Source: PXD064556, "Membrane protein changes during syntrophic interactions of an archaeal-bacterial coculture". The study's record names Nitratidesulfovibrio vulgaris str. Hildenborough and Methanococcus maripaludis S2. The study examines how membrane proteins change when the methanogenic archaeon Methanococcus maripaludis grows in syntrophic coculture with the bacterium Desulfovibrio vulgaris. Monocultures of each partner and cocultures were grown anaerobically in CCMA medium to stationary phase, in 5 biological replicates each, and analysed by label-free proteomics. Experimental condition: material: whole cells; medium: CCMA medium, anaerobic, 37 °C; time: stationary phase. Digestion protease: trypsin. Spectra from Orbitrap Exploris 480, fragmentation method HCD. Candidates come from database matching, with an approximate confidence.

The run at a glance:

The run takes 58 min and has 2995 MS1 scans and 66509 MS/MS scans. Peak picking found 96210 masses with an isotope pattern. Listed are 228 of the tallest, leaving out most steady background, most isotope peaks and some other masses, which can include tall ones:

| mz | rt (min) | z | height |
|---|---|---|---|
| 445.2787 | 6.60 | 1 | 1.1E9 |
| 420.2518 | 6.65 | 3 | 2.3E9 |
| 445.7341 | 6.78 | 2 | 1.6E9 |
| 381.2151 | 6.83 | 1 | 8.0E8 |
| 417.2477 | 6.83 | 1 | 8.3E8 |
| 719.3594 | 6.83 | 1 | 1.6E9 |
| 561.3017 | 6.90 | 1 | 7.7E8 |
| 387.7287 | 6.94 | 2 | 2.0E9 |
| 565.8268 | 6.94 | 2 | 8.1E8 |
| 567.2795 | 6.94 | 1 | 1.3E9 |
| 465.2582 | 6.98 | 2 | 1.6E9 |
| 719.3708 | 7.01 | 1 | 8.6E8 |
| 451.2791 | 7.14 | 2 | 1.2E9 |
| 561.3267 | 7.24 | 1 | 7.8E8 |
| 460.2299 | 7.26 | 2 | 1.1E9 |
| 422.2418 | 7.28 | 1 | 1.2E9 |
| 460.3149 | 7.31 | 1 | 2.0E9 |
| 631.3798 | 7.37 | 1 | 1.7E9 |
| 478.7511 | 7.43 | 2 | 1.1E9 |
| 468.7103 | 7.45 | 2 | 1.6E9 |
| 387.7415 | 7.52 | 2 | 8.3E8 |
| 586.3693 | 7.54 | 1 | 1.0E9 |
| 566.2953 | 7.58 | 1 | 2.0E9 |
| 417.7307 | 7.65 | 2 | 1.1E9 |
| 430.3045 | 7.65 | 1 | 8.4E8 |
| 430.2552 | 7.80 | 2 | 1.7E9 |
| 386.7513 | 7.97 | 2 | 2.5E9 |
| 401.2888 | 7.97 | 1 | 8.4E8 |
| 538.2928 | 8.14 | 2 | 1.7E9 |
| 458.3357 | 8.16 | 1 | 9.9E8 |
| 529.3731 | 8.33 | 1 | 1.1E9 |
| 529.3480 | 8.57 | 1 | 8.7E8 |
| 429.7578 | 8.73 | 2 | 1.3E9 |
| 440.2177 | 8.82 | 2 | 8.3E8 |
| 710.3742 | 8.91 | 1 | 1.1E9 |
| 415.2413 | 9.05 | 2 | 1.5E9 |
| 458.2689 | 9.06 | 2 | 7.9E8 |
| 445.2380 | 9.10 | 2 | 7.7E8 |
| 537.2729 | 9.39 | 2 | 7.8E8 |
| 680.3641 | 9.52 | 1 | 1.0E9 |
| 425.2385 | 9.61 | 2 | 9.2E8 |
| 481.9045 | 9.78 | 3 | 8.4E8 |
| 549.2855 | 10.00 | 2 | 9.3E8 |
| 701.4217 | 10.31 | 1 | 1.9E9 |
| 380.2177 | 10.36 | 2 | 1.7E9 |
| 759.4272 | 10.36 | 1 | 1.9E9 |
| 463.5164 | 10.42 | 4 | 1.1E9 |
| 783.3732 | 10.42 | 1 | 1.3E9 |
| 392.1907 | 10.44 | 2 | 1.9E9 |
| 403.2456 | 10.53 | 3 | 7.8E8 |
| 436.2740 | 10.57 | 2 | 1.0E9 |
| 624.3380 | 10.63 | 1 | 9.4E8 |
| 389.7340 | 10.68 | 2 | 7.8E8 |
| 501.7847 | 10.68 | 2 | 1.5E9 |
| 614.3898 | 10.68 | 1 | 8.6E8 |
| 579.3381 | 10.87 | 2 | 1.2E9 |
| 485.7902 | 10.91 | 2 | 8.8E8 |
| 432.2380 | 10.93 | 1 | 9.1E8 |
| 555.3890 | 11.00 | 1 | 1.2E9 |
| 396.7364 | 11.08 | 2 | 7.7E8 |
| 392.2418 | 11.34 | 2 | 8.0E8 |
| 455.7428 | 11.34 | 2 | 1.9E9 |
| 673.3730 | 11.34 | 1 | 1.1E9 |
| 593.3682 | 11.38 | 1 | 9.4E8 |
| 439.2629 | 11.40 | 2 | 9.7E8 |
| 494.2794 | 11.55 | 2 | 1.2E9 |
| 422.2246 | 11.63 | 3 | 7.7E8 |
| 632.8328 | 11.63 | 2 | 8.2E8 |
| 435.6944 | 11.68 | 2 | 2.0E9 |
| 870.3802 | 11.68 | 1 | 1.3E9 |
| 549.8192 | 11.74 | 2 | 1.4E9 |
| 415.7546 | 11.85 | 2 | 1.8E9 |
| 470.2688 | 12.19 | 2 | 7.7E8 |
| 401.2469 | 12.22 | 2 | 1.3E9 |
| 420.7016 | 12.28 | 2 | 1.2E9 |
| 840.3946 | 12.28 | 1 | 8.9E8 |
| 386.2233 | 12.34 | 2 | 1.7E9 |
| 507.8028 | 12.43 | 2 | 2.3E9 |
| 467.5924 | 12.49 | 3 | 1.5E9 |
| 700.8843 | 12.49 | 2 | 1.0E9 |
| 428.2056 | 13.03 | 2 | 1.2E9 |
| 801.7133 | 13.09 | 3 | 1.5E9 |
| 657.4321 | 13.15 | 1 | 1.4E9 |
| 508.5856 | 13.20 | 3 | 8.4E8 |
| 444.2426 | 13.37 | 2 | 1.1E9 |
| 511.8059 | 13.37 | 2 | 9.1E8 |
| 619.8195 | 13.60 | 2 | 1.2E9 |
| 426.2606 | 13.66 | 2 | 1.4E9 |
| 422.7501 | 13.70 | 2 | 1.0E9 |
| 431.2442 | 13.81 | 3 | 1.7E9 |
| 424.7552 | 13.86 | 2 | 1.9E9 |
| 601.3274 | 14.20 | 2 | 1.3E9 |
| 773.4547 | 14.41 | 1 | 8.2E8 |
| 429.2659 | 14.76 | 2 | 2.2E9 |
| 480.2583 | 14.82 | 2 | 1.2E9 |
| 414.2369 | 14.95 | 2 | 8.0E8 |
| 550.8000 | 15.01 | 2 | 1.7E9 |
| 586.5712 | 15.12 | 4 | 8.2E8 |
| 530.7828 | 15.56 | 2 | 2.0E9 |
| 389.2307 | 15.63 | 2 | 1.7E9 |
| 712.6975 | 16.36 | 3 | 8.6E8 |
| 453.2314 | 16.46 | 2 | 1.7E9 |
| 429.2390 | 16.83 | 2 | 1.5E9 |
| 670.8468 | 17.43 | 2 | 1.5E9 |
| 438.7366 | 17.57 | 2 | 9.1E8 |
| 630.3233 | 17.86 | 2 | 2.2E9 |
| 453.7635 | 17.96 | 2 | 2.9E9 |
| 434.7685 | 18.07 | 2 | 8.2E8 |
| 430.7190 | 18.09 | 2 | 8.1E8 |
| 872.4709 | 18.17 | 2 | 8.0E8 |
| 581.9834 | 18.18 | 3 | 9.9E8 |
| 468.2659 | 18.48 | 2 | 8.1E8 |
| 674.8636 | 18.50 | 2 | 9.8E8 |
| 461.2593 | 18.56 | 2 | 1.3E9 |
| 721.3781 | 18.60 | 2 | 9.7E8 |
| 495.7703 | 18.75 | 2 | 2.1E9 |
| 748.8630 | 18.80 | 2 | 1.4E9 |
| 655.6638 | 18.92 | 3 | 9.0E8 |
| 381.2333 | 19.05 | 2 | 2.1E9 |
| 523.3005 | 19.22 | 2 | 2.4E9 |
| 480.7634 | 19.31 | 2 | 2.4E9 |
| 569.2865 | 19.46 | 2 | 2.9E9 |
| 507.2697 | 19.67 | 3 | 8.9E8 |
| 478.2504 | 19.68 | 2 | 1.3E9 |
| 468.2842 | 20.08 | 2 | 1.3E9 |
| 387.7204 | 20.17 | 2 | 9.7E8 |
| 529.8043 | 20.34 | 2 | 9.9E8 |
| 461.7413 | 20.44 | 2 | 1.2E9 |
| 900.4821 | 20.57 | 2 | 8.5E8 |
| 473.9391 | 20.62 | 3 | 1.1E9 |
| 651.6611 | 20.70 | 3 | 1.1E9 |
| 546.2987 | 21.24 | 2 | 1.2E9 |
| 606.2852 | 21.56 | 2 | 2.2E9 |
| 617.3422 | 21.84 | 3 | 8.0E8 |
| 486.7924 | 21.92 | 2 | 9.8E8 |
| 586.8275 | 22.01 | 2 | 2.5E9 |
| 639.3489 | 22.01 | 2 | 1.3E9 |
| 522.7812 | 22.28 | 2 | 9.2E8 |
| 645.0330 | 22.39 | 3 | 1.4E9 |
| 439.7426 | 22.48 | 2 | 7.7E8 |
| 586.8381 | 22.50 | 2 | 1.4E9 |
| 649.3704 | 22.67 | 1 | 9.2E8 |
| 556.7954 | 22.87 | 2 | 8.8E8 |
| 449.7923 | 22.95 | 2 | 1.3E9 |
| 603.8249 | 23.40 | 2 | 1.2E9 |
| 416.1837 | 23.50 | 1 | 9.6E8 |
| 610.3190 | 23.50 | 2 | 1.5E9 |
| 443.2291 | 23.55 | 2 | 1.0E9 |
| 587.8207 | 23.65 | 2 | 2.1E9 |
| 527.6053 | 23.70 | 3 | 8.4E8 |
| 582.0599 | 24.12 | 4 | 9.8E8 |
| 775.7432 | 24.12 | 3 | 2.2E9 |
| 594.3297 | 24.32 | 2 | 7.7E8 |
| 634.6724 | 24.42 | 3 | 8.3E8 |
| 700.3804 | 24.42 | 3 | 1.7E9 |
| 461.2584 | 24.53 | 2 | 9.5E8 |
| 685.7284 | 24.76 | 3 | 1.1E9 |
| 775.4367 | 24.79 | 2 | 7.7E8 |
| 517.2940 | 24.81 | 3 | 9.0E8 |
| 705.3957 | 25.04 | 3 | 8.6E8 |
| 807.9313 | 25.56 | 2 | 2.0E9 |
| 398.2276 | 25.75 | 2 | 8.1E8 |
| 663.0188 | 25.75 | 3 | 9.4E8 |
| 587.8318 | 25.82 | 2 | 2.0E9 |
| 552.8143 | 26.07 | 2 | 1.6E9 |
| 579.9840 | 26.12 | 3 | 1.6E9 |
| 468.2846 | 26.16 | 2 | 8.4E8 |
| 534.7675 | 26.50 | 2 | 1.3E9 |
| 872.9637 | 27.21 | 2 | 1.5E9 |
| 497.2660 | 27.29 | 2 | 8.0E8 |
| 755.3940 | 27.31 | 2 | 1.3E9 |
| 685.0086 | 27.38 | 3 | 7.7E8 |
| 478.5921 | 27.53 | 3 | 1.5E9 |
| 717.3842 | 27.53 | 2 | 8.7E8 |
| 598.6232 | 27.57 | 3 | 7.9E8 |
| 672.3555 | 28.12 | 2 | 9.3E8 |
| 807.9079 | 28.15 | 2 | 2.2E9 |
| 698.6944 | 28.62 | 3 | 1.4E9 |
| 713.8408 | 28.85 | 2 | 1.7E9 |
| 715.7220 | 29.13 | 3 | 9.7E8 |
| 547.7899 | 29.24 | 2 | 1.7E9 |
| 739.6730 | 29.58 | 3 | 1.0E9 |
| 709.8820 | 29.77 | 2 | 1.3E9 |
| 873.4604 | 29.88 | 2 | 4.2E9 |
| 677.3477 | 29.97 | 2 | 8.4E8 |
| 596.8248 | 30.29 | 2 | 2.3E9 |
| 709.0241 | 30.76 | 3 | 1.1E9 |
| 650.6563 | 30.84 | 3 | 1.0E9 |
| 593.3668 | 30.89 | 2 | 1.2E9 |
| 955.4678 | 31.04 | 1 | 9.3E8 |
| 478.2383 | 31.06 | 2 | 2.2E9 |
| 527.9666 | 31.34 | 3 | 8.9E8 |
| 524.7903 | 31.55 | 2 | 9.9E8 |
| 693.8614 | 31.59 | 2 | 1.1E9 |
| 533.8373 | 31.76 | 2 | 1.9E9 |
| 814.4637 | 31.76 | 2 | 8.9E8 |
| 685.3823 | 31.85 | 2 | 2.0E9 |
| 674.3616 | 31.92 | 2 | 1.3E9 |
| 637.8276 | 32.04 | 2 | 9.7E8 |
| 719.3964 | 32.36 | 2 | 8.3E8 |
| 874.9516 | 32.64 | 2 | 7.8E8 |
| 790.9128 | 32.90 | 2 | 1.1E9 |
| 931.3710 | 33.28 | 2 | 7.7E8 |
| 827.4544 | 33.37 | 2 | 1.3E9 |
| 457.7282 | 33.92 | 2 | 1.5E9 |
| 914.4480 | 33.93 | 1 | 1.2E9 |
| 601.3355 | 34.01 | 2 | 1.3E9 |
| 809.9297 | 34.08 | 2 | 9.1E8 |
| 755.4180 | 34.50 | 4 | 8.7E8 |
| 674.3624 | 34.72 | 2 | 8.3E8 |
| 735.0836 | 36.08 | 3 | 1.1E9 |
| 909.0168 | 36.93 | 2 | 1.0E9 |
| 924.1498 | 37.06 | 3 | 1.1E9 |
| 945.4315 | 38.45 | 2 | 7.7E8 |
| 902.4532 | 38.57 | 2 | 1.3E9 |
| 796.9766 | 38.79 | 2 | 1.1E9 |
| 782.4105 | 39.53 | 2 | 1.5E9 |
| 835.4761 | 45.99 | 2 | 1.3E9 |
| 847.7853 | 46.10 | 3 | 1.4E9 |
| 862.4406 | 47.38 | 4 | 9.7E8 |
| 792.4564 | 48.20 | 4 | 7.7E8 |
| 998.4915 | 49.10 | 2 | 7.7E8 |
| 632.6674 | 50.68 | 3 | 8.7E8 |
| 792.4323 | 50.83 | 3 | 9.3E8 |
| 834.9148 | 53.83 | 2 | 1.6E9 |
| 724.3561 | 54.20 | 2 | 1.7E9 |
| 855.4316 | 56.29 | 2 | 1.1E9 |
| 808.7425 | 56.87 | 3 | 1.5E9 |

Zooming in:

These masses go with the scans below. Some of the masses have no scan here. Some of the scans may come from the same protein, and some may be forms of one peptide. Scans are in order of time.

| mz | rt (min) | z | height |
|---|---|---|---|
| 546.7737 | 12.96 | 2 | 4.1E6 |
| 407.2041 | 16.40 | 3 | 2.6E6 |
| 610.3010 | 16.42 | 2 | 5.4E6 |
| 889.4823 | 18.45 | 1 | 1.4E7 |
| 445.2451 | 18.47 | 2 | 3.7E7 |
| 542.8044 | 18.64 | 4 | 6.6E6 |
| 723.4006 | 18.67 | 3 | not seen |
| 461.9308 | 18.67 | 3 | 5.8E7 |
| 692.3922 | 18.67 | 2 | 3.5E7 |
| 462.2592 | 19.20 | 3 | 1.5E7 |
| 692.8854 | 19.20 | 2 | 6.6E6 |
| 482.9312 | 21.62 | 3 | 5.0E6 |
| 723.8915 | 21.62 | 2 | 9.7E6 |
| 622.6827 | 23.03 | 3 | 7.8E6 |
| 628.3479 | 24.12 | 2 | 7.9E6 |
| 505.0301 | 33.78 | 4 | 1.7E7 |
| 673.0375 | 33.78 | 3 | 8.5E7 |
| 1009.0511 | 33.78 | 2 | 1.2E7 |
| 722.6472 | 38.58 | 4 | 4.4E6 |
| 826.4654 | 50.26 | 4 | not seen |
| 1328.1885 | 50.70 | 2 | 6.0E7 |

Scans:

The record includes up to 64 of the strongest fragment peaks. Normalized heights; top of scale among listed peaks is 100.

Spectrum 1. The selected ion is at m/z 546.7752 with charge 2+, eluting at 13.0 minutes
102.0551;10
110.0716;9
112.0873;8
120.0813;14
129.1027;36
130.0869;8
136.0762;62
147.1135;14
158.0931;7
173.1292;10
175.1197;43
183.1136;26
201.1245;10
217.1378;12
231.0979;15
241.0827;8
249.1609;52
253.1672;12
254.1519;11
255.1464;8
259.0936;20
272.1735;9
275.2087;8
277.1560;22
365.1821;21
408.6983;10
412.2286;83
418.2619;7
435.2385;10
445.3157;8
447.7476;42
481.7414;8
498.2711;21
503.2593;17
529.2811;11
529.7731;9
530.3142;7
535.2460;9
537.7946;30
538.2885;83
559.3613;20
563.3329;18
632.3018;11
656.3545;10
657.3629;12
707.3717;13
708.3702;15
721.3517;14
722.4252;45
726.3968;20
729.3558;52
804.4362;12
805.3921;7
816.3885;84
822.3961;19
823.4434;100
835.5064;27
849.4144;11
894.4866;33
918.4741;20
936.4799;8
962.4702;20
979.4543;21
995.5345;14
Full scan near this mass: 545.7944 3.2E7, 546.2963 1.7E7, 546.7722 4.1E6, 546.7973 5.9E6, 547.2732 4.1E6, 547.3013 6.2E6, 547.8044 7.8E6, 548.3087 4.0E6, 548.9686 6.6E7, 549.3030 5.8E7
Explained peaks:
- y1 +R, 175.1197
- y4 +QAE, 503.2593
- y5 +E, 632.3018
- y6 +P, 729.3558
- y6^2+, 365.1821
- y7 +S, 816.3885
- y7^2+, 408.6983
- y8 +Y, 979.4543
- b2 +IY, 277.1560
- y1-NH3, 158.0931
- a2, 249.1609
- E immonium, 102.0551
- R-NH3 immonium, 112.0873
- Y immonium, 136.0762
Possible identities: {"IYSPEQAER": 0.99}

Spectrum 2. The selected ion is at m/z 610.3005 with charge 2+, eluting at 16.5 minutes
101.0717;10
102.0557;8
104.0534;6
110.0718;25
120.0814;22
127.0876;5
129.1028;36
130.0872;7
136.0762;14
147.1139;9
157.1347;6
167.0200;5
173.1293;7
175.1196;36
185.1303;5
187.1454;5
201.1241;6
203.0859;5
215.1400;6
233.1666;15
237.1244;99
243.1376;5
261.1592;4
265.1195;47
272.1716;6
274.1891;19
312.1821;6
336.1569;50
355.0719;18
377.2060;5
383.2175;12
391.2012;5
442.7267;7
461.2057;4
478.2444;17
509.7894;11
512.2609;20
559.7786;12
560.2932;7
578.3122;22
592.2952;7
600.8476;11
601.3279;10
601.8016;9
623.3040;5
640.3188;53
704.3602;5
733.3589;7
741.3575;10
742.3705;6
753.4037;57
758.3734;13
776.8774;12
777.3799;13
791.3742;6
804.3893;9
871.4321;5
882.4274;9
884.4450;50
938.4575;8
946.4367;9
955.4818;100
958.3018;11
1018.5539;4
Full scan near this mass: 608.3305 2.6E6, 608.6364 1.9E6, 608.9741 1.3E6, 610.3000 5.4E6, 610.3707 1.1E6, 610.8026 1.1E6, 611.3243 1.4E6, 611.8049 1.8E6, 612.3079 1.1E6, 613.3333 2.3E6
Explained peaks:
- y1 +R, 175.1196
- y2 +H, 312.1821
- y3 +A, 383.2175
- y4 +E, 512.2609
- y5 +Q, 640.3188
- y6 +L, 753.4037
- y6^2+, 377.2060
- y7 +M, 884.4450
- y7^2+, 442.7267
- y8 +A, 955.4818
- y8^2+, 478.2444
- y9^2+ +Y, 559.7786
- b2 +TY, 265.1195
- b3 +A, 336.1569
- y8-NH3, 938.4575
- a2, 237.1244
- AM internal, 203.0859
- Q immonium, 101.0717
- E immonium, 102.0557
- M immonium, 104.0534
- H immonium, 110.0718
- Y immonium, 136.0762
Possible identities: {"TYAMLQEAHR": 0.99}

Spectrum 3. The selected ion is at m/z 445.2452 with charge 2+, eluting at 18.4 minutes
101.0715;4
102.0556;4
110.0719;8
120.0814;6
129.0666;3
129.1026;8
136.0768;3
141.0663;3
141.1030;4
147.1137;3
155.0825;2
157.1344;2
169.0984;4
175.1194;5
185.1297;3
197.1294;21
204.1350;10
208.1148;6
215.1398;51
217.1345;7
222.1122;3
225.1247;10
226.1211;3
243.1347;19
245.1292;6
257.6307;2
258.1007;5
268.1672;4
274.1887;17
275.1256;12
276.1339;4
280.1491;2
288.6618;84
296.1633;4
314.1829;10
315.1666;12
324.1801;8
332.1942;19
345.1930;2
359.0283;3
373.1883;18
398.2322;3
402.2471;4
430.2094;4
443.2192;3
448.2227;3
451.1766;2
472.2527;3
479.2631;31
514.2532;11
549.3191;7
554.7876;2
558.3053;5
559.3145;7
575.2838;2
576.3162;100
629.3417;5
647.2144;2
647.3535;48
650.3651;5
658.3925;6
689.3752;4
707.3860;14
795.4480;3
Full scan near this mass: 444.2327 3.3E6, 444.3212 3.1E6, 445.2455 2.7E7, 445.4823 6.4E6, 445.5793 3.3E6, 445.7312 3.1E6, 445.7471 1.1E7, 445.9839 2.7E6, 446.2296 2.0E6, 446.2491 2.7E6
Explained peaks:
- y1 +K, 147.1137
- y2 +G, 204.1350
- y3 +Q, 332.1942
- y4 +F, 479.2631
- y5 +P, 576.3162
- y5^2+, 288.6618
- y6 +A, 647.3535
- y6^2+, 324.1801
- b2 +EL, 243.1347
- y1-H2O, 129.1026
- y3-H2O, 314.1829
- y3-NH3, 315.1666
- y5-NH3^2+, 280.1491
- b2-H2O, 225.1247
- b3-H2O, 296.1633
- a1, 102.0556
- a2, 215.1398
- AP-CO internal, 141.1030
- LA-CO internal, 157.1344
- AP internal, 169.0984
- LA internal, 185.1297
- PF-CO internal, 217.1345
- PF internal, 245.1292
- FQ internal, 276.1339
- PFQ internal, 373.1883
- PFQG internal, 430.2094
- Q immonium, 101.0715
- F immonium, 120.0814
Possible identities: {"ELAPFQGK": 0.99}

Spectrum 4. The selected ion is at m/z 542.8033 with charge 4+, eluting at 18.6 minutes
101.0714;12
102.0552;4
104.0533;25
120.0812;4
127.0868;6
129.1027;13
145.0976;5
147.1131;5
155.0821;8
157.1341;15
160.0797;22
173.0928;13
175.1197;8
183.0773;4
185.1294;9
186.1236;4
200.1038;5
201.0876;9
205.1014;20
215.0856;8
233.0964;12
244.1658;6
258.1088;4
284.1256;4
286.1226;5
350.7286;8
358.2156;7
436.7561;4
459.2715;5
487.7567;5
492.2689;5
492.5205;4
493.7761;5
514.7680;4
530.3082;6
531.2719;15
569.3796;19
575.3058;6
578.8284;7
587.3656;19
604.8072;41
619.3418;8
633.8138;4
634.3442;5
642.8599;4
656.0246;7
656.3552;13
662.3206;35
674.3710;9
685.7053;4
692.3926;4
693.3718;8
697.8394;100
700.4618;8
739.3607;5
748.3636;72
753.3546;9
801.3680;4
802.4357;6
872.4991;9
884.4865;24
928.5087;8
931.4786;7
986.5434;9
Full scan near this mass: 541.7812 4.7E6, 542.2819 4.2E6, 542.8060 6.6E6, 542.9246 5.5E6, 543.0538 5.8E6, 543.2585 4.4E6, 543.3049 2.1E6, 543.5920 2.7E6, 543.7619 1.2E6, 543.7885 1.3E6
Explained peaks:
- y1 +K, 147.1131
- y5, 587.3656
- y6^2+ +I, 350.7286
- y8 +GD, 872.4991
- y8^2+, 436.7561
- y9 +N, 986.5434
- y9^2+, 493.7761
- y11^2+ +GL, 578.8284
- y12^2+ +Q, 642.8599
- y13^2+ +V, 692.3926
- y17^2+, 928.5087
- y17^3+, 619.3418
- y19^3+ +AQ, 685.7053
- b2 +LA, 185.1294
- b8, 884.4865
- y1-H2O, 129.1027
- y12-NH3^2+, 634.3442
- a2, 157.1341
- Q immonium, 101.0714
- E immonium, 102.0552
Possible identities: {"LAQSEQKVQGLNGDIGNLRK": 0.99}

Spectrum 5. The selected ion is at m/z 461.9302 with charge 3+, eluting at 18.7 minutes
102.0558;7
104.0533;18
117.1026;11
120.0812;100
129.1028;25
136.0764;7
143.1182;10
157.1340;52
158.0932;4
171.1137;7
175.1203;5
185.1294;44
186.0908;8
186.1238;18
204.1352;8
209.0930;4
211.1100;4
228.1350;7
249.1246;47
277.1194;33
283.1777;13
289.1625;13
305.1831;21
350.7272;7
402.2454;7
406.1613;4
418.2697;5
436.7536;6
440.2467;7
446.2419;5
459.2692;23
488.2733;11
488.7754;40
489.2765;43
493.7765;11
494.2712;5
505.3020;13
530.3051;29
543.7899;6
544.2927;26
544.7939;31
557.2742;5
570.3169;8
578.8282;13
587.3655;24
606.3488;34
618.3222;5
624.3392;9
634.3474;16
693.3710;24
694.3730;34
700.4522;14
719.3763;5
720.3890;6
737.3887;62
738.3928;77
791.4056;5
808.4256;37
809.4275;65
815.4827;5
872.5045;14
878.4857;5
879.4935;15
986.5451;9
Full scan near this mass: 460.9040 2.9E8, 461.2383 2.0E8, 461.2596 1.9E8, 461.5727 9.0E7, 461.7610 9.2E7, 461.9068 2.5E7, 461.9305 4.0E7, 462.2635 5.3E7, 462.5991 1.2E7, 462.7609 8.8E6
Against scan 4, the neutral mass is about 784.42 Da lighter. The peaks in common include scan 4's y5, y6^2+, y8, y8^2+, y9, y9^2+ and y11^2+.
Explained peaks:
- y5, 587.3655
- y6 +I, 700.4522
- y6^2+, 350.7272
- y7 +D, 815.4827
- y8 +G, 872.5045
- y8^2+, 436.7536
- y9 +N, 986.5451
- y9^2+, 493.7765
- y11^2+ +GL, 578.8282
- b2 +VQ, 228.1350
- y1-H2O, 129.1028
- y11-NH3^2+, 570.3169
- y12-NH3^2+, 634.3474
- b2-NH3, 211.1100
- b5-H2O, 494.2712
Possible identities: {"VQGLNGDIGNLRK": 0.90}
Probably mixed in: FEEPGKYAGLGGR/3 at m/z 460.90, with y1 175.1203, b2 277.1194, y3 289.1625, y4 402.2454, b3 406.1613, y5 459.2692, y6 530.3051, y7 693.3710, y9 878.4857

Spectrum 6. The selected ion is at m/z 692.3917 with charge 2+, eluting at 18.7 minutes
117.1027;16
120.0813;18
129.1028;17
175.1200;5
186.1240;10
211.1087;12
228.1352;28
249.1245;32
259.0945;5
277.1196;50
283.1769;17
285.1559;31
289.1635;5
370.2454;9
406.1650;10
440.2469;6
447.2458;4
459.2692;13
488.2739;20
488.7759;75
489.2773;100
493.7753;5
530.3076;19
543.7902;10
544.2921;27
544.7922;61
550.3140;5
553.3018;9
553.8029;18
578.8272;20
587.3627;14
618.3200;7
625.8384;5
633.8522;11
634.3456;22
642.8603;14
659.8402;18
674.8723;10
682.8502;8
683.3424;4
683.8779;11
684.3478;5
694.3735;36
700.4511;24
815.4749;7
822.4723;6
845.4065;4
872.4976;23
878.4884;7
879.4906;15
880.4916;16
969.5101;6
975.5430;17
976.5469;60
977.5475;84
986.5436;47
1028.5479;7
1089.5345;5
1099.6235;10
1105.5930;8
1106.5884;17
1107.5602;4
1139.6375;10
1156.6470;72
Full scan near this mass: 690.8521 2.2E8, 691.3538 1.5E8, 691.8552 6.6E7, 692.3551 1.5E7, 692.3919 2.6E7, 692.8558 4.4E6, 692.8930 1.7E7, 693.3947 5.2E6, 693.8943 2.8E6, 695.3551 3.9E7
Same neutral mass as scan 5, in a different charge state and at about the same time. The peaks in common include scan 5's b2, y5, y6, y7, y8, y9, y9^2+ and y11^2+.
Explained peaks:
- y5, 587.3627
- y6 +I, 700.4511
- y7 +D, 815.4749
- y8 +G, 872.4976
- y9 +N, 986.5436
- y9^2+, 493.7753
- y10 +L, 1099.6235
- y10^2+, 550.3140
- y11 +G, 1156.6470
- y11^2+, 578.8272
- y12^2+ +Q, 642.8603
- b2 +VQ, 228.1352
- b3 +G, 285.1559
- y1-H2O, 129.1028
- y9-NH3, 969.5101
- y11-NH3, 1139.6375
- y12-H2O^2+, 633.8522
- y12-NH3^2+, 634.3456
- b2-NH3, 211.1087
- prec-NH3^2+, 683.8779
Possible identities: {"VQGLNGDIGNLRK": 0.99}
Probably mixed in: FEEPGKYAGLGGR/2 at m/z 690.85, with y1 175.1200, b2 277.1196, y3 289.1635, b3 406.1650, y5 459.2692, y6 530.3076, y9 878.4884, y10 975.5430

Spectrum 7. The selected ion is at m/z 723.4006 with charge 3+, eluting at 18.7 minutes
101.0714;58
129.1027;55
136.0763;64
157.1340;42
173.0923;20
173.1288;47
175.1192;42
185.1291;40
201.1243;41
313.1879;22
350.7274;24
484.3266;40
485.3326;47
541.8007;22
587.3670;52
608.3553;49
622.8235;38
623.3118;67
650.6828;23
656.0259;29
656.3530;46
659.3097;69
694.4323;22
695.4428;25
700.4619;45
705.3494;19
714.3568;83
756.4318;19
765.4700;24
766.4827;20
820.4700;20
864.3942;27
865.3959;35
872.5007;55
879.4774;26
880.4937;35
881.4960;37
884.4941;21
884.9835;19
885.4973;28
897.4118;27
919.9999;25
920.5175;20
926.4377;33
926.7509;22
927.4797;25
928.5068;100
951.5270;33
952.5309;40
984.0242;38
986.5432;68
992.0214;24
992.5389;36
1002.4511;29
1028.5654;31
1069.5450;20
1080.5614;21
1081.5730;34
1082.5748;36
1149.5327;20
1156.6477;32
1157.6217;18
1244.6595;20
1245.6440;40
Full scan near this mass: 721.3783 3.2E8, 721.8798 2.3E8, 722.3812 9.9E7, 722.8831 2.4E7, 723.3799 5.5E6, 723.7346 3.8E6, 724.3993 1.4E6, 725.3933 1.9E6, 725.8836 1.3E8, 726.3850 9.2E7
Same neutral mass as scan 4, at another charge and at about the same time. Recurring here: that scan's b2, b8, y5, y6^2+, y8, y9 and y17^2+.
Explained peaks:
- y5, 587.3670
- y6^2+ +I, 350.7274
- y8 +GD, 872.5007
- y9 +N, 986.5432
- y11 +GL, 1156.6477
- y14^2+ +KVQ, 756.4318
- y15^2+ +Q, 820.4700
- y16^2+ +E, 884.9835
- y17^2+ +S, 928.5068
- y18^2+ +Q, 992.5389
- b2 +LA, 185.1291
- b3 +Q, 313.1879
- b8, 884.4941
- y1-H2O, 129.1027
- y10-NH3^2+, 541.8007
- y17-NH3^2+, 919.9999
- y18-NH3^2+, 984.0242
- a2, 157.1340
- Q immonium, 101.0714
Possible identities: {"LAQSEQKVQGLNGDIGNLRK": 0.99}

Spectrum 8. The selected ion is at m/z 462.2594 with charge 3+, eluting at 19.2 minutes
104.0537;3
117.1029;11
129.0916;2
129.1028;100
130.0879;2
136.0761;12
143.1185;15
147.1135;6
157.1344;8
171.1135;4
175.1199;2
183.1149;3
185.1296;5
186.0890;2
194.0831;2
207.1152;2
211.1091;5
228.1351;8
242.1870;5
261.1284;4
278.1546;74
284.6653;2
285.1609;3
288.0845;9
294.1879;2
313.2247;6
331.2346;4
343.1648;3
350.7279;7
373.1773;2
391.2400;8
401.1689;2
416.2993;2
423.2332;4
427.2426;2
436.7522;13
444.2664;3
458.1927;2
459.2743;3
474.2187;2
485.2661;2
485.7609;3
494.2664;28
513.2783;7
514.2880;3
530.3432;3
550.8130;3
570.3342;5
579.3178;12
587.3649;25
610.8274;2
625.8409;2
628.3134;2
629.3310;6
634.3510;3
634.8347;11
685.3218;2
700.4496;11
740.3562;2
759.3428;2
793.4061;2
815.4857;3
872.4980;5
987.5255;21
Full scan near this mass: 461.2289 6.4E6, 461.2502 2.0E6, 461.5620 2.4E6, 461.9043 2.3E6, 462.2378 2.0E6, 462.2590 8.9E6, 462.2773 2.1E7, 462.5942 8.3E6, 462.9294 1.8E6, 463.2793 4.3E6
Compared with scan 6, the neutral mass is about 0.99 Da heavier. The peaks in common include scan 6's b2, y5, y6 and y8. Shifted by that mass, divided by the ion's charge: that scan's y9 to 987.5255, y9^2+ to 494.2664, y10^2+ to 550.8130, y11^2+ to 579.3178.
Explained peaks:
- y1 +K, 147.1135
- y3 +LR, 416.2993
- y4 +N, 530.3432
- y5 +G, 587.3649
- y5^2+, 294.1879
- y6 +I, 700.4496
- y6^2+, 350.7279
- y8 +GD, 872.4980
- y8^2+, 436.7522
- y9 +N(deam), 987.5255
- y9^2+, 494.2664
- y10^2+ +L, 550.8130
- y11^2+ +G, 579.3178
- b2 +VQ, 228.1351
- b7, 685.3218
- y1-H2O, 129.1028
- y1-NH3, 130.0879
- y5-NH3, 570.3342
- y9-H2O^2+, 485.2661
- y12-NH3^2+, 634.8347
- b2-NH3, 211.1091
- b12-H2O^2+, 610.8274
- N(deam)GD internal, 288.0845
- GLN(deam)G internal, 343.1648
- LN(deam)GD internal, 401.1689
Possible identities: {"VQGLN(deam)GDIGNLRK": 0.99}

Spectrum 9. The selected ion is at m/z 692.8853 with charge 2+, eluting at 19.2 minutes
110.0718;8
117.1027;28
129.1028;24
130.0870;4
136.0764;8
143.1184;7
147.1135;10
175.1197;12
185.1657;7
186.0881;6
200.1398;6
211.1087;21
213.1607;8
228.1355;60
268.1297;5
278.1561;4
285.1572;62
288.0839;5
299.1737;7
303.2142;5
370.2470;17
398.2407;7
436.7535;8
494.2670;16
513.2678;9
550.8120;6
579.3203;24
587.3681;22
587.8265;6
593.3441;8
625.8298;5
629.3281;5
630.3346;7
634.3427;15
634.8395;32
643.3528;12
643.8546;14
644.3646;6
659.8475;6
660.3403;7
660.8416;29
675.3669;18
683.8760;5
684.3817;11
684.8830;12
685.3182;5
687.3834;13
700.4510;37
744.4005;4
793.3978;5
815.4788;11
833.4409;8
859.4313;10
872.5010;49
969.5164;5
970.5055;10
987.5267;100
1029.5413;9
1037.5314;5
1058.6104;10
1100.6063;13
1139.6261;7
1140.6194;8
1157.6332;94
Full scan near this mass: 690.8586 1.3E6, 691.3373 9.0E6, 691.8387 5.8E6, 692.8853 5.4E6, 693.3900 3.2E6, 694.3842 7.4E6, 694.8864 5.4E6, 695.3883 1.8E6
The same neutral mass as scan 8, at another charge and at about the same time. Shared peaks include that scan's y5, y6, y8, y8^2+, y9, y9^2+, y10^2+ and y11^2+.
Explained peaks:
- y1 +K, 147.1135
- y2 +R, 303.2142
- y5 +GNL, 587.3681
- y6 +I, 700.4510
- y7 +D, 815.4788
- y8 +G, 872.5010
- y8^2+, 436.7535
- y9 +N(deam), 987.5267
- y9^2+, 494.2670
- y10 +L, 1100.6063
- y10^2+, 550.8120
- y11 +G, 1157.6332
- y11^2+, 579.3203
- y12^2+ +Q, 643.3528
- b2 +VQ, 228.1355
- b3 +G, 285.1572
- b4 +L, 398.2407
- b5 +N(deam), 513.2678
- b7 +GD, 685.3182
- y1-H2O, 129.1028
- y1-NH3, 130.0870
- y9-H2O, 969.5164
- y9-NH3, 970.5055
- y11-H2O, 1139.6261
- y12-H2O^2+, 634.3427
- y12-NH3^2+, 634.8395
- b2-NH3, 211.1087
- b3-NH3, 268.1297
- a2, 200.1398
- a4, 370.2470
- prec-H2O^2+, 683.8760
- QG internal, 186.0881
- N(deam)GD internal, 288.0839
- QGL internal, 299.1737
- y12^2+ 13C, 643.8546
- y11-H2O 13C, 1140.6194
Possible identities: {"VQGLN(deam)GDIGNLRK": 0.99}

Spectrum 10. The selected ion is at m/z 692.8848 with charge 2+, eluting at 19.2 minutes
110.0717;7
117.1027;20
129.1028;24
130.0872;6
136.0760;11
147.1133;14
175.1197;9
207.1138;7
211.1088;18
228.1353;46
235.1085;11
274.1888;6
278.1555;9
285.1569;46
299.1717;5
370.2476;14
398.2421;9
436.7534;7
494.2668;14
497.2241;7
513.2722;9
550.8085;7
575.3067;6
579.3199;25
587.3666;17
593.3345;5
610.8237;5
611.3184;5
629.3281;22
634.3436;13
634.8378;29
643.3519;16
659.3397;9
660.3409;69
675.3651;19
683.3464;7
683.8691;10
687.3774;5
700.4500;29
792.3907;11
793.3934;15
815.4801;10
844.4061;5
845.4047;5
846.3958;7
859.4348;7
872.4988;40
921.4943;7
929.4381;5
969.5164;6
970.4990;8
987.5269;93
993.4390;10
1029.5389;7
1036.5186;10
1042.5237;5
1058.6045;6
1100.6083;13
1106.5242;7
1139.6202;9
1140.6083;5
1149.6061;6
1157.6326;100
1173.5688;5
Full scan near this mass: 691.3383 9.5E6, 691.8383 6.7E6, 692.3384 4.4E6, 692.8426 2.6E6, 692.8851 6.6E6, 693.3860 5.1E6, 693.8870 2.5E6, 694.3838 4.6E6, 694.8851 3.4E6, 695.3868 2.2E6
The same precursor as scan 9 and at about the same time. Recurring here: that scan's y8^2+, y9, y9^2+, y10, y10^2+, y11, y11^2+ and y12^2+.
Explained peaks:
- y1 +K, 147.1133
- y5, 587.3666
- y6 +I, 700.4500
- y7 +D, 815.4801
- y8 +G, 872.4988
- y8^2+, 436.7534
- y9 +N(deam), 987.5269
- y9^2+, 494.2668
- y10 +L, 1100.6083
- y10^2+, 550.8085
- y11 +G, 1157.6326
- y11^2+, 579.3199
- y12^2+ +Q, 643.3519
- b2 +VQ, 228.1353
- b3 +G, 285.1569
- b4 +L, 398.2421
- b5 +N(deam), 513.2722
- y1-H2O, 129.1028
- y1-NH3, 130.0872
- y9-H2O, 969.5164
- y9-NH3, 970.4990
- y11-H2O, 1139.6202
- y11-NH3, 1140.6083
- y12-H2O^2+, 634.3436
- y12-NH3^2+, 634.8378
- b2-NH3, 211.1088
- b12-H2O^2+, 610.8237
- b12-NH3^2+, 611.3184
- a4, 370.2476
- QGL internal, 299.1717
Possible identities: {"VQGLN(deam)GDIGNLRK": 0.99}

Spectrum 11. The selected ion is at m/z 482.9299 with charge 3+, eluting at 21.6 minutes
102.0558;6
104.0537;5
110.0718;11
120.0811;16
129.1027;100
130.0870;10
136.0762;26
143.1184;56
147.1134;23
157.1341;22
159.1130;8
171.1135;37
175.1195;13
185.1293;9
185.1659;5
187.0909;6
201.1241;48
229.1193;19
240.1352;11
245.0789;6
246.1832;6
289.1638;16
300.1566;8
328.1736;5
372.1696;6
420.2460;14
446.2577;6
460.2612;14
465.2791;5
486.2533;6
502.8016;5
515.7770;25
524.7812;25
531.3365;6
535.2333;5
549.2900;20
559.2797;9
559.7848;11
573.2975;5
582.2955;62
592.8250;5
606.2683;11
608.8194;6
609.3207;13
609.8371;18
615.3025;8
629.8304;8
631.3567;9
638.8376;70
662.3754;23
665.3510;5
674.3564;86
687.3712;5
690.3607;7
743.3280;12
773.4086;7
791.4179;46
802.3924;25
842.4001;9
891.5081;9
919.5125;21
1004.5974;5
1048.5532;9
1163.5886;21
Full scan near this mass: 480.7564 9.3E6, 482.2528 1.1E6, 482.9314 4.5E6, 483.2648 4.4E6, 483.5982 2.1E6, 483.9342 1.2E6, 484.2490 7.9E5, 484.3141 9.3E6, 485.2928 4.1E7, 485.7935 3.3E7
Explained peaks:
- y1 +K, 147.1134
- y2 +V, 246.1832
- y4 +SS, 420.2460
- y5 +E, 549.2900
- y6 +I, 662.3754
- y7 +E, 791.4179
- y8 +K, 919.5125
- y8^2+, 460.2612
- y9 +E, 1048.5532
- y9^2+, 524.7812
- y10 +D, 1163.5886
- y10^2+, 582.2955
- y11^2+ +I, 638.8376
- y12^2+ +A, 674.3564
- b2 +VA, 171.1135
- y1-H2O, 129.1027
- y1-NH3, 130.0870
- y7-H2O, 773.4086
- y9-H2O^2+, 515.7770
- y11-H2O^2+, 629.8304
- y12-H2O^2+, 665.3510
- a2, 143.1184
- AI-CO internal, 157.1341
- AI internal, 185.1293
- ID-CO internal, 201.1241
- ID internal, 229.1193
- DE internal, 245.0789
- AID internal, 300.1566
- E immonium, 102.0558
Possible identities: {"VAIDEKEIESSVK": 0.99}

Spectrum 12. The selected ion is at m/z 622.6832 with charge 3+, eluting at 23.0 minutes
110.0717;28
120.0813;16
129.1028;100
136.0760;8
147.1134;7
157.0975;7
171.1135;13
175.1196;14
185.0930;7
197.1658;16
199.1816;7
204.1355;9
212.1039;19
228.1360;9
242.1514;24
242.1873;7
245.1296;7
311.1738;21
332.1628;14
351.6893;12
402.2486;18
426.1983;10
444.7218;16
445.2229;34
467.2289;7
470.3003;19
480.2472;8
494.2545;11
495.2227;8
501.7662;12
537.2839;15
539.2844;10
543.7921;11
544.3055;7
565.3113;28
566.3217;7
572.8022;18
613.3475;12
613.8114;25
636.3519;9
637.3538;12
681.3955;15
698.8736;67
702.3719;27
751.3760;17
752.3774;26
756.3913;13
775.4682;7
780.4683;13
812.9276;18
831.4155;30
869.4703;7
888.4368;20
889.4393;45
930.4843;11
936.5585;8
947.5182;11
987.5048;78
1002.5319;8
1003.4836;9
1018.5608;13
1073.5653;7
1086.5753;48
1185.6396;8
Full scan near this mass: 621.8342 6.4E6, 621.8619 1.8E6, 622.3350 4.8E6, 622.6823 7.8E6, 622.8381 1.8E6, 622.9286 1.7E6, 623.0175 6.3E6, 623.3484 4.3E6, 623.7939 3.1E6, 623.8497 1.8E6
Explained peaks: none made
Possible identities: not identified

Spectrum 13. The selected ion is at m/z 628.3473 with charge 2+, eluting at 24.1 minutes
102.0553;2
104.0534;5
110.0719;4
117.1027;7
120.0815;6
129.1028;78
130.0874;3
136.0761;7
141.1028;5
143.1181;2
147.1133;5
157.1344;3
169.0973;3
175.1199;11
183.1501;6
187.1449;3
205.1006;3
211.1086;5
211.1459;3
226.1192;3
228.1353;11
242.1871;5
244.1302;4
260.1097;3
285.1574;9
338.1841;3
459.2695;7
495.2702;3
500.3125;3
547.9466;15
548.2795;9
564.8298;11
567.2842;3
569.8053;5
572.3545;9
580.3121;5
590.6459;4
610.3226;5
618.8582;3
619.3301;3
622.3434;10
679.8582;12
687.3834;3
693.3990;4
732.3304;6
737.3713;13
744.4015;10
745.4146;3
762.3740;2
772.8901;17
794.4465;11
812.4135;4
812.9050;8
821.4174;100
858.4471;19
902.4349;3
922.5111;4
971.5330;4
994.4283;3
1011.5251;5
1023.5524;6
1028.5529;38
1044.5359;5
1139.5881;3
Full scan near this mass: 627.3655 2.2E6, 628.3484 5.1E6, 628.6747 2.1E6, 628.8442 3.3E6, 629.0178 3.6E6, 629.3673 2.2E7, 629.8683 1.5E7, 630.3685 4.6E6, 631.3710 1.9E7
Relative to scan 5, the neutral mass is about 128.09 Da lighter. The peaks in common include scan 5's b2. Shifted by that mass: scan 5's y5 to 459.2695 (y4 here), y6 to 572.3545 (y5 here), y7 to 687.3834 (y6 here), y8 to 744.4015 (y7 here), y9 to 858.4471 (y8 here).
Explained peaks:
- y1 +R, 175.1199
- y4 +GNL, 459.2695
- y5 +I, 572.3545
- y6 +D, 687.3834
- y7 +G, 744.4015
- y8 +N, 858.4471
- y9 +L, 971.5330
- y10 +G, 1028.5529
- b2 +VQ, 228.1353
- b3 +G, 285.1574
- y10-NH3, 1011.5251
- y11-NH3, 1139.5881
- y11-H2O^2+, 569.8053
- b2-NH3, 211.1086
Possible identities: {"VQGLNGDIGNLR": 0.99}
Probably mixed in: MTTQTIIEYR/2 at m/z 628.32, with y2 338.1841, y4 580.3121, y5 693.3990, y6 794.4465, y8 1023.5524

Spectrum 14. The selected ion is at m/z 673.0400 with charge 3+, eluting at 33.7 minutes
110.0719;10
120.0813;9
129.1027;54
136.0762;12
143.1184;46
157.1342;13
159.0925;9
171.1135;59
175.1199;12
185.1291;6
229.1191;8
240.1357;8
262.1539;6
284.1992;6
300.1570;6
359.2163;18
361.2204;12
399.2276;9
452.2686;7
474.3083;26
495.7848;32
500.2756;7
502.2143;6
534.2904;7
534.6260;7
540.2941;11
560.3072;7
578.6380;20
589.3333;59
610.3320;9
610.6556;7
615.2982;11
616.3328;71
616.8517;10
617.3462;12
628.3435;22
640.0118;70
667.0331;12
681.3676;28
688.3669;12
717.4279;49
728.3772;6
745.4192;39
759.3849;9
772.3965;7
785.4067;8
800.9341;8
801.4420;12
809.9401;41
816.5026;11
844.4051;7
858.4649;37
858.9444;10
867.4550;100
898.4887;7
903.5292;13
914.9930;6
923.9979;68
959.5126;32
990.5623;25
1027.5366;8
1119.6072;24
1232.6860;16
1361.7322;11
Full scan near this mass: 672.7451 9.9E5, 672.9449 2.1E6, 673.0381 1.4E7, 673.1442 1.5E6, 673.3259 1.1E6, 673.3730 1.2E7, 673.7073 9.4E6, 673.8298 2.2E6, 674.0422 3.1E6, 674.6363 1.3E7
Compared with scan 11, the neutral mass is about 570.33 Da heavier. Shared peaks include that scan's b2. Shifted by that mass: that scan's y1 to 717.4279 (y6 here), y2 to 816.5026 (y7 here), y4 to 990.5623 (y9 here), y5 to 1119.6072 (y10 here), y6 to 1232.6860 (y11 here).
Explained peaks:
- y1 +R, 175.1199
- y2 +S, 262.1539
- y3 +V, 361.2204
- y4 +I, 474.3083
- y5 +D, 589.3333
- y6 +K, 717.4279
- y6^2+, 359.2163
- y7 +V, 816.5026
- y8 +S, 903.5292
- y8^2+, 452.2686
- y9 +S, 990.5623
- y9^2+, 495.7848
- y10 +E, 1119.6072
- y10^2+, 560.3072
- y11 +I, 1232.6860
- y11^2+, 616.8517
- y12 +E, 1361.7322
- y12^2+, 681.3676
- y13^2+ +K, 745.4192
- y14^2+ +E, 809.9401
- y15^2+ +D, 867.4550
- y15^3+, 578.6380
- y16^2+ +I, 923.9979
- y16^3+, 616.3328
- y17^2+ +A, 959.5126
- y17^3+, 640.0118
- b2 +VA, 171.1135
- b3 +I, 284.1992
- b4 +D, 399.2276
- b7 +EKE, 785.4067
- b8 +I, 898.4887
- b9 +E, 1027.5366
- b14^2+, 772.3965
- y14-H2O^2+, 800.9341
- y15-NH3^2+, 858.9444
- y16-H2O^2+, 914.9930
- a2, 143.1184
- prec-H2O^3+, 667.0331
- AI-CO internal, 157.1342
- AI internal, 185.1291
- ID internal, 229.1191
- AID internal, 300.1570
- EKEI internal, 500.2756
- DEKE internal, 502.2143
- y14-H2O^2+ 13C, 801.4420
Possible identities: {"VAIDEKEIESSVKDIVSR": 0.99}

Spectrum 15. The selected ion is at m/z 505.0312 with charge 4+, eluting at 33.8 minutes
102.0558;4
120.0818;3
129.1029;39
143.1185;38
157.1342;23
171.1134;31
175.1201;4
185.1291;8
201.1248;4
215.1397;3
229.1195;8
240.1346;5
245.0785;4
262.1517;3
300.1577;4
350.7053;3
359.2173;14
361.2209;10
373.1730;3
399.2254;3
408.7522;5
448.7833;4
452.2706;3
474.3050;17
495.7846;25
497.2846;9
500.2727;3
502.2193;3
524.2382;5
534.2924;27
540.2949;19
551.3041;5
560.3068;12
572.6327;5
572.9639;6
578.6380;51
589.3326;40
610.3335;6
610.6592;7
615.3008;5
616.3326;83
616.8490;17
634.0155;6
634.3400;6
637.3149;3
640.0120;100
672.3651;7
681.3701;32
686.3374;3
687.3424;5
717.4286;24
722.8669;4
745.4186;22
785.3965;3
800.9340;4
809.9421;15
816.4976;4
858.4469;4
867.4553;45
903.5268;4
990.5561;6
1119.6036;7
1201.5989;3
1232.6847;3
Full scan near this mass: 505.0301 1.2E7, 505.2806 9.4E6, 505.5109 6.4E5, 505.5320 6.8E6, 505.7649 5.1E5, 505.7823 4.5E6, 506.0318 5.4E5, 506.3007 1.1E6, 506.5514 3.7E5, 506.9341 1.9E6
The same neutral mass as scan 14, at another charge and at about the same time. Shared peaks include scan 14's y11^2+, y12^2+, y13^2+, y14^2+, y15^2+, y15^3+, y16^3+ and y17^3+.
Explained peaks:
- y1 +R, 175.1201
- y2 +S, 262.1517
- y3 +V, 361.2209
- y4 +I, 474.3050
- y5 +D, 589.3326
- y6 +K, 717.4286
- y6^2+, 359.2173
- y7 +V, 816.4976
- y7^2+, 408.7522
- y8 +S, 903.5268
- y8^2+, 452.2706
- y9 +S, 990.5561
- y9^2+, 495.7846
- y10 +E, 1119.6036
- y10^2+, 560.3068
- y11 +I, 1232.6847
- y11^2+, 616.8490
- y12^2+ +E, 681.3701
- y13^2+ +K, 745.4186
- y13^3+, 497.2846
- y14^2+ +E, 809.9421
- y14^3+, 540.2949
- y15^2+ +D, 867.4553
- y15^3+, 578.6380
- y16^3+ +I, 616.3326
- y17^3+ +A, 640.0120
- b2 +VA, 171.1134
- b4 +ID, 399.2254
- b11, 1201.5989
- y6-NH3^2+, 350.7053
- y10-H2O^2+, 551.3041
- y12-H2O^2+, 672.3651
- y14-H2O^2+, 800.9340
- y15-H2O^2+, 858.4469
- a2, 143.1185
- AI-CO internal, 157.1342
- AI internal, 185.1291
- ID-CO internal, 201.1248
- ID internal, 229.1195
- DE internal, 245.0785
- AID internal, 300.1577
- DEK internal, 373.1730
- EKEI internal, 500.2727
- DEKE internal, 502.2193
- E immonium, 102.0558
Possible identities: {"VAIDEKEIESSVKDIVSR": 0.99}

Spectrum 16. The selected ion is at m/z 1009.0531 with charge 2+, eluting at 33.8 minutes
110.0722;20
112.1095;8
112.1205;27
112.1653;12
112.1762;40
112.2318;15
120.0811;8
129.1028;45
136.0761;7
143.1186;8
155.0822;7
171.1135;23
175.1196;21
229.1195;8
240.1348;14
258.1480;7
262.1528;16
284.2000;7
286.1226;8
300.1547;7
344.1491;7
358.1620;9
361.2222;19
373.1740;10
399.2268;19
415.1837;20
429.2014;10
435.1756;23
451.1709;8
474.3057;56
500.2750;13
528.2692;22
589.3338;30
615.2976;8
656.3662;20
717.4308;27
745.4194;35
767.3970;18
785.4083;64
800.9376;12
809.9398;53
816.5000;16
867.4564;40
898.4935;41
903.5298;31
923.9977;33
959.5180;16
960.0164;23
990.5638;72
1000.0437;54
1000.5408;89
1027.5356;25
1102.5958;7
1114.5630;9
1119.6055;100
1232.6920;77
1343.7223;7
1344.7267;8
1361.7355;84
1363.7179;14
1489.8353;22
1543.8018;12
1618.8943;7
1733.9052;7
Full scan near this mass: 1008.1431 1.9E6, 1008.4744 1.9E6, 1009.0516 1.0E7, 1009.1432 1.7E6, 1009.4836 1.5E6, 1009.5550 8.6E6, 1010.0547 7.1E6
Same neutral mass as scan 15, in a different charge state and at about the same time. The peaks in common include that scan's y7, y8, y9, y10, y11, y13^2+, y14^2+ and y15^2+.
Explained peaks:
- y1 +R, 175.1196
- y2 +S, 262.1528
- y3 +V, 361.2222
- y4 +I, 474.3057
- y5 +D, 589.3338
- y6 +K, 717.4308
- y7 +V, 816.5000
- y8 +S, 903.5298
- y9 +S, 990.5638
- y10 +E, 1119.6055
- y11 +I, 1232.6920
- y12 +E, 1361.7355
- y13 +K, 1489.8353
- y13^2+, 745.4194
- y14^2+ +E, 809.9398
- y15 +D, 1733.9052
- y15^2+, 867.4564
- y16^2+ +I, 923.9977
- y17^2+ +A, 959.5180
- b2 +VA, 171.1135
- b3 +I, 284.2000
- b4 +D, 399.2268
- b5 +E, 528.2692
- b6 +K, 656.3662
- b7 +E, 785.4083
- b8 +I, 898.4935
- b9 +E, 1027.5356
- b10 +S, 1114.5630
- b14, 1543.8018
- y12-H2O, 1343.7223
- y14-H2O^2+, 800.9376
- b7-H2O, 767.3970
- a2, 143.1186
- a5, 500.2750
- prec-H2O^2+, 1000.0437
- prec-NH3^2+, 1000.5408
- ID internal, 229.1195
- EK-H2O internal, 240.1348
- EK internal, 258.1480
- AID internal, 300.1547
- IDE internal, 358.1620
- DEK internal, 373.1740
- AIDE internal, 429.2014
- y17^2+ 13C, 960.0164
- y12-H2O 13C, 1344.7267
Possible identities: {"VAIDEKEIESSVKDIVSR": 0.99}

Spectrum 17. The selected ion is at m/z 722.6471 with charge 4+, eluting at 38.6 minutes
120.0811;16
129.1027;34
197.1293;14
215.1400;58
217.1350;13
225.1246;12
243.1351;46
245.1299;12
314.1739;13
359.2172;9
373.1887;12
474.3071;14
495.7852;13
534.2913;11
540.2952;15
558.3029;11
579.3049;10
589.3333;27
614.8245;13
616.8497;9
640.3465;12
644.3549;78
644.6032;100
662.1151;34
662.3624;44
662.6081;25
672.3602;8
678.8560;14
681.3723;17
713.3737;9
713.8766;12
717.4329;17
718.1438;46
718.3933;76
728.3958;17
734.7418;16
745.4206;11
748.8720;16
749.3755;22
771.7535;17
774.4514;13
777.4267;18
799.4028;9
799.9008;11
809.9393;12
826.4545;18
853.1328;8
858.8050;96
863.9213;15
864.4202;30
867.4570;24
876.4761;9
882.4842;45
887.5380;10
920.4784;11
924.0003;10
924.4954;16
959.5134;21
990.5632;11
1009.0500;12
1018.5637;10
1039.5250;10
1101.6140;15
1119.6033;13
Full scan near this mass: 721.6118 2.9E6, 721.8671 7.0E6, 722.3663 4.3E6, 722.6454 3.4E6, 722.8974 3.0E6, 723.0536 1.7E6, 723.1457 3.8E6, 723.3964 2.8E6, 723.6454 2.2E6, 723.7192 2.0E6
Against scan 14, this peptide measures about 870.46 Da heavier. Recurring here: that scan's y10, y11^2+, y12^2+, y13^2+, y14^2+, y15^2+, y16^2+ and y17^2+.
Explained peaks:
- y4, 474.3071
- y5 +D, 589.3333
- y6 +K, 717.4329
- y6^2+, 359.2172
- y9 +SSV, 990.5632
- y9^2+, 495.7852
- y10 +E, 1119.6033
- y11^2+ +I, 616.8497
- y12^2+ +E, 681.3723
- y13^2+ +K, 745.4206
- y14^2+ +E, 809.9393
- y14^3+, 540.2952
- y15^2+ +D, 867.4570
- y16^2+ +I, 924.0003
- y17^2+ +A, 959.5134
- y18^2+ +V, 1009.0500
- y20^2+ +GK, 1101.6140
- y20^3+, 734.7418
- y21^3+ +Q, 777.4267
- y22^3+ +F, 826.4545
- y23^3+ +P, 858.8050
- y23^4+, 644.3549
- y24^3+ +A, 882.4842
- y24^4+, 662.1151
- b2 +EL, 243.1351
- b3 +A, 314.1739
- b5 +PF, 558.3029
- y2-NH3, 245.1299
- y12-H2O^2+, 672.3602
- b2-H2O, 225.1246
- b16-NH3^2+, 876.4761
- a2, 215.1400
- prec-H2O^4+, 718.1438
- prec-NH3^4+, 718.3933
- PFQ internal, 373.1887
- F immonium, 120.0811
- y23^4+ 13C, 644.6032
- y24^4+ 13C, 662.3624
- y24^4+ 13C2, 662.6081
- y16^2+ 13C, 924.4954
Possible identities: {"ELAPFQGKVAIDEKEIESSVKDIVSR": 0.99}

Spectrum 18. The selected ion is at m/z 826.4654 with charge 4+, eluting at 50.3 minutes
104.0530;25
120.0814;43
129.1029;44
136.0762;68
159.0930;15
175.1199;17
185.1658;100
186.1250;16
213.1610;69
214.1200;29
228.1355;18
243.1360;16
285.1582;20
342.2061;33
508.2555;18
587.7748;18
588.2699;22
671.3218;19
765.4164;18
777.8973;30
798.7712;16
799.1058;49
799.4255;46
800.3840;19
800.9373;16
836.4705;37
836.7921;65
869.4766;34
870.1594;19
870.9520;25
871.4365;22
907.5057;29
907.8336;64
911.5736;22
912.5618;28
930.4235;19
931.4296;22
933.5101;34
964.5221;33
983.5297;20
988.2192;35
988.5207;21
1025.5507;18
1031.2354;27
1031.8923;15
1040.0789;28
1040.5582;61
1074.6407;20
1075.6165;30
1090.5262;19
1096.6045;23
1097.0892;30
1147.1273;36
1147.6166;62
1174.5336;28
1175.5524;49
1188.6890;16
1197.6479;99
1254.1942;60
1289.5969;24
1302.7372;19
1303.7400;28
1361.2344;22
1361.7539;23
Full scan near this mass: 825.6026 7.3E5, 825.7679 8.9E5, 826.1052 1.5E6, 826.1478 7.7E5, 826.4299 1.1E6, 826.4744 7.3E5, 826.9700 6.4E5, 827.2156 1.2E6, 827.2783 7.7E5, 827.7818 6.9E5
Explained peaks:
- y1 +R, 175.1199
- y15^2+, 800.9373
- y16^2+ +H, 869.4766
- y17^2+ +Q, 933.5101
- y19^2+ +NV, 1040.0789
- y20^2+ +L, 1096.6045
- y21^2+ +T, 1147.1273
- y22^2+ +T, 1197.6479
- y22^3+, 798.7712
- y23^2+ +I, 1254.1942
- y23^3+, 836.4705
- y24^2+ +V, 1303.7400
- y25^3+ +N, 907.5057
- b2 +VL, 213.1610
- b3 +E, 342.2061
- y8-NH3, 799.4255
- b18-NH3^2+, 964.5221
- a2, 185.1658
- VAG internal, 228.1355
- GIN internal, 285.1582
- QHLE internal, 508.2555
- y25^3+ 13C, 907.8336
Possible identities: {"VLEAGINVITTLNVQHLESVAERVESVAGVR": 0.90}

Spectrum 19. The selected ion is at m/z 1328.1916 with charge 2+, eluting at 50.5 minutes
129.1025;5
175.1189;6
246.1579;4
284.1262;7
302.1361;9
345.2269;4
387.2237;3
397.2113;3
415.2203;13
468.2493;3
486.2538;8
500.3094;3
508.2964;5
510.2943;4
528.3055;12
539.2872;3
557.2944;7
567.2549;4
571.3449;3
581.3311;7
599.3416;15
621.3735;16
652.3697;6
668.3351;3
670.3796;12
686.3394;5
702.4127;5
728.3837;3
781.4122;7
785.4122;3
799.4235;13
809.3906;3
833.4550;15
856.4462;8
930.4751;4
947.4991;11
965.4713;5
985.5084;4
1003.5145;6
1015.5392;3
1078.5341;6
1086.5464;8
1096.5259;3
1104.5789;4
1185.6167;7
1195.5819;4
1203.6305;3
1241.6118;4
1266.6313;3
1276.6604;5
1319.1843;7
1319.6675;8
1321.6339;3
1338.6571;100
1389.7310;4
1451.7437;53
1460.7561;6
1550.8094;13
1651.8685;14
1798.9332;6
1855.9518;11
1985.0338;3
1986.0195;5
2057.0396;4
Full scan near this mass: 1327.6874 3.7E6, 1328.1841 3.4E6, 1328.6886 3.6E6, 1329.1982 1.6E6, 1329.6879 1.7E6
Explained peaks:
- y1 +R, 175.1189
- y2 +A, 246.1579
- y3 +V, 345.2269
- y5 +LY, 621.3735
- y7 +PD, 833.4550
- y8 +N, 947.4991
- y9 +M, 1078.5341
- y10 +Y, 1241.6118
- y11 +P, 1338.6571
- y12 +L, 1451.7437
- y13 +V, 1550.8094
- y14 +T, 1651.8685
- y15 +F, 1798.9332
- y16 +G, 1855.9518
- b3 +ATE, 302.1361
- b4 +I, 415.2203
- b5 +L, 528.3055
- b6 +A, 599.3416
- b7 +A, 670.3796
- b8 +E, 799.4235
- b9 +G, 856.4462
- b10 +F, 1003.5145
- b12 +TV, 1203.6305
- y8-NH3, 930.4751
- y11-NH3, 1321.6339
- b3-H2O, 284.1262
- b4-H2O, 397.2113
- b5-H2O, 510.2943
- b6-H2O, 581.3311
- b7-H2O, 652.3697
- b8-H2O, 781.4122
- b10-H2O, 985.5084
- b11-H2O, 1086.5464
- b12-H2O, 1185.6167
- a4, 387.2237
- a5, 500.3094
- a6, 571.3449
- prec-NH3^2+, 1319.1843
Possible identities: {"ATEILAAEGFTVLPYMNPDLYVAR selected as M+1": 0.90}

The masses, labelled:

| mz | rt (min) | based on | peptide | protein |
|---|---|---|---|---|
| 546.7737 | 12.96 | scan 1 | IYSPEQAER | Potassium channel histidine kinase domain protein/universal stress protein (Q725T9) |
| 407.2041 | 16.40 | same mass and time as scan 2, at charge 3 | TYAMLQEAHR | Potassium channel histidine kinase domain protein/universal stress protein (Q725T9) |
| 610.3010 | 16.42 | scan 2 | TYAMLQEAHR | Potassium channel histidine kinase domain protein/universal stress protein (Q725T9) |
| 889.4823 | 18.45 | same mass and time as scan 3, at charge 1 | ELAPFQGK | Uncharacterized protein (Q72DS8) |
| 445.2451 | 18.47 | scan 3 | ELAPFQGK | Uncharacterized protein (Q72DS8) |
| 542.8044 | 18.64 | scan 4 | LAQSEQKVQGLNGDIGNLRK | Uncharacterized protein (Q72DS8) |
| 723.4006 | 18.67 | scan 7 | LAQSEQKVQGLNGDIGNLRK | Uncharacterized protein (Q72DS8) |
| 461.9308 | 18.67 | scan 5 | VQGLNGDIGNLRK | Uncharacterized protein (Q72DS8) |
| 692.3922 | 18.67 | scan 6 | VQGLNGDIGNLRK | Uncharacterized protein (Q72DS8) |
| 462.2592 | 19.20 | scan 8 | VQGLN(deam)GDIGNLRK | Uncharacterized protein (Q72DS8) |
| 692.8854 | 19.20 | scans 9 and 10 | VQGLN(deam)GDIGNLRK | Uncharacterized protein (Q72DS8) |
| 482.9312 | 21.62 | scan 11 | VAIDEKEIESSVK | Uncharacterized protein (Q72DS8) |
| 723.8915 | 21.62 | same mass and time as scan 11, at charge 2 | VAIDEKEIESSVK | Uncharacterized protein (Q72DS8) |
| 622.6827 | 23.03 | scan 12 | unknown | - |
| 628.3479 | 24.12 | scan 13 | VQGLNGDIGNLR | Uncharacterized protein (Q72DS8) |
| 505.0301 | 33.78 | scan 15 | VAIDEKEIESSVKDIVSR | Uncharacterized protein (Q72DS8) |
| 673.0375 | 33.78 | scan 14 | VAIDEKEIESSVKDIVSR | Uncharacterized protein (Q72DS8) |
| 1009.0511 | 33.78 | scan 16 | VAIDEKEIESSVKDIVSR | Uncharacterized protein (Q72DS8) |
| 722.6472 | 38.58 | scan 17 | ELAPFQGKVAIDEKEIESSVKDIVSR | Uncharacterized protein (Q72DS8) |
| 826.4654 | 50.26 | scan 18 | VLEAGINVITTLNVQHLESVAERVESVAGVR | Potassium channel histidine kinase domain protein/universal stress protein (Q725T9) |
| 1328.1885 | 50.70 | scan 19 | ATEILAAEGFTVLPYMNPDLYVAR selected as M+1 | thiG |

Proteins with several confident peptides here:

- Scans 1, 2 and 18: 3 peptides of Potassium channel histidine kinase domain protein/universal stress protein (DVU_3336, Q725T9, Nitratidesulfovibrio vulgaris). These scans cover residues 29-38, 122-152 and 187-195 of its 379 residues.
- Scans 3, 4, 5, 6, 7, 8, 9, 10, 11, 13, 14, 15, 16 and 17: 7 peptides of Uncharacterized protein (DVU_0851, Q72DS8, Nitratidesulfovibrio vulgaris). These scans cover residues 145-190 of its 248 residues.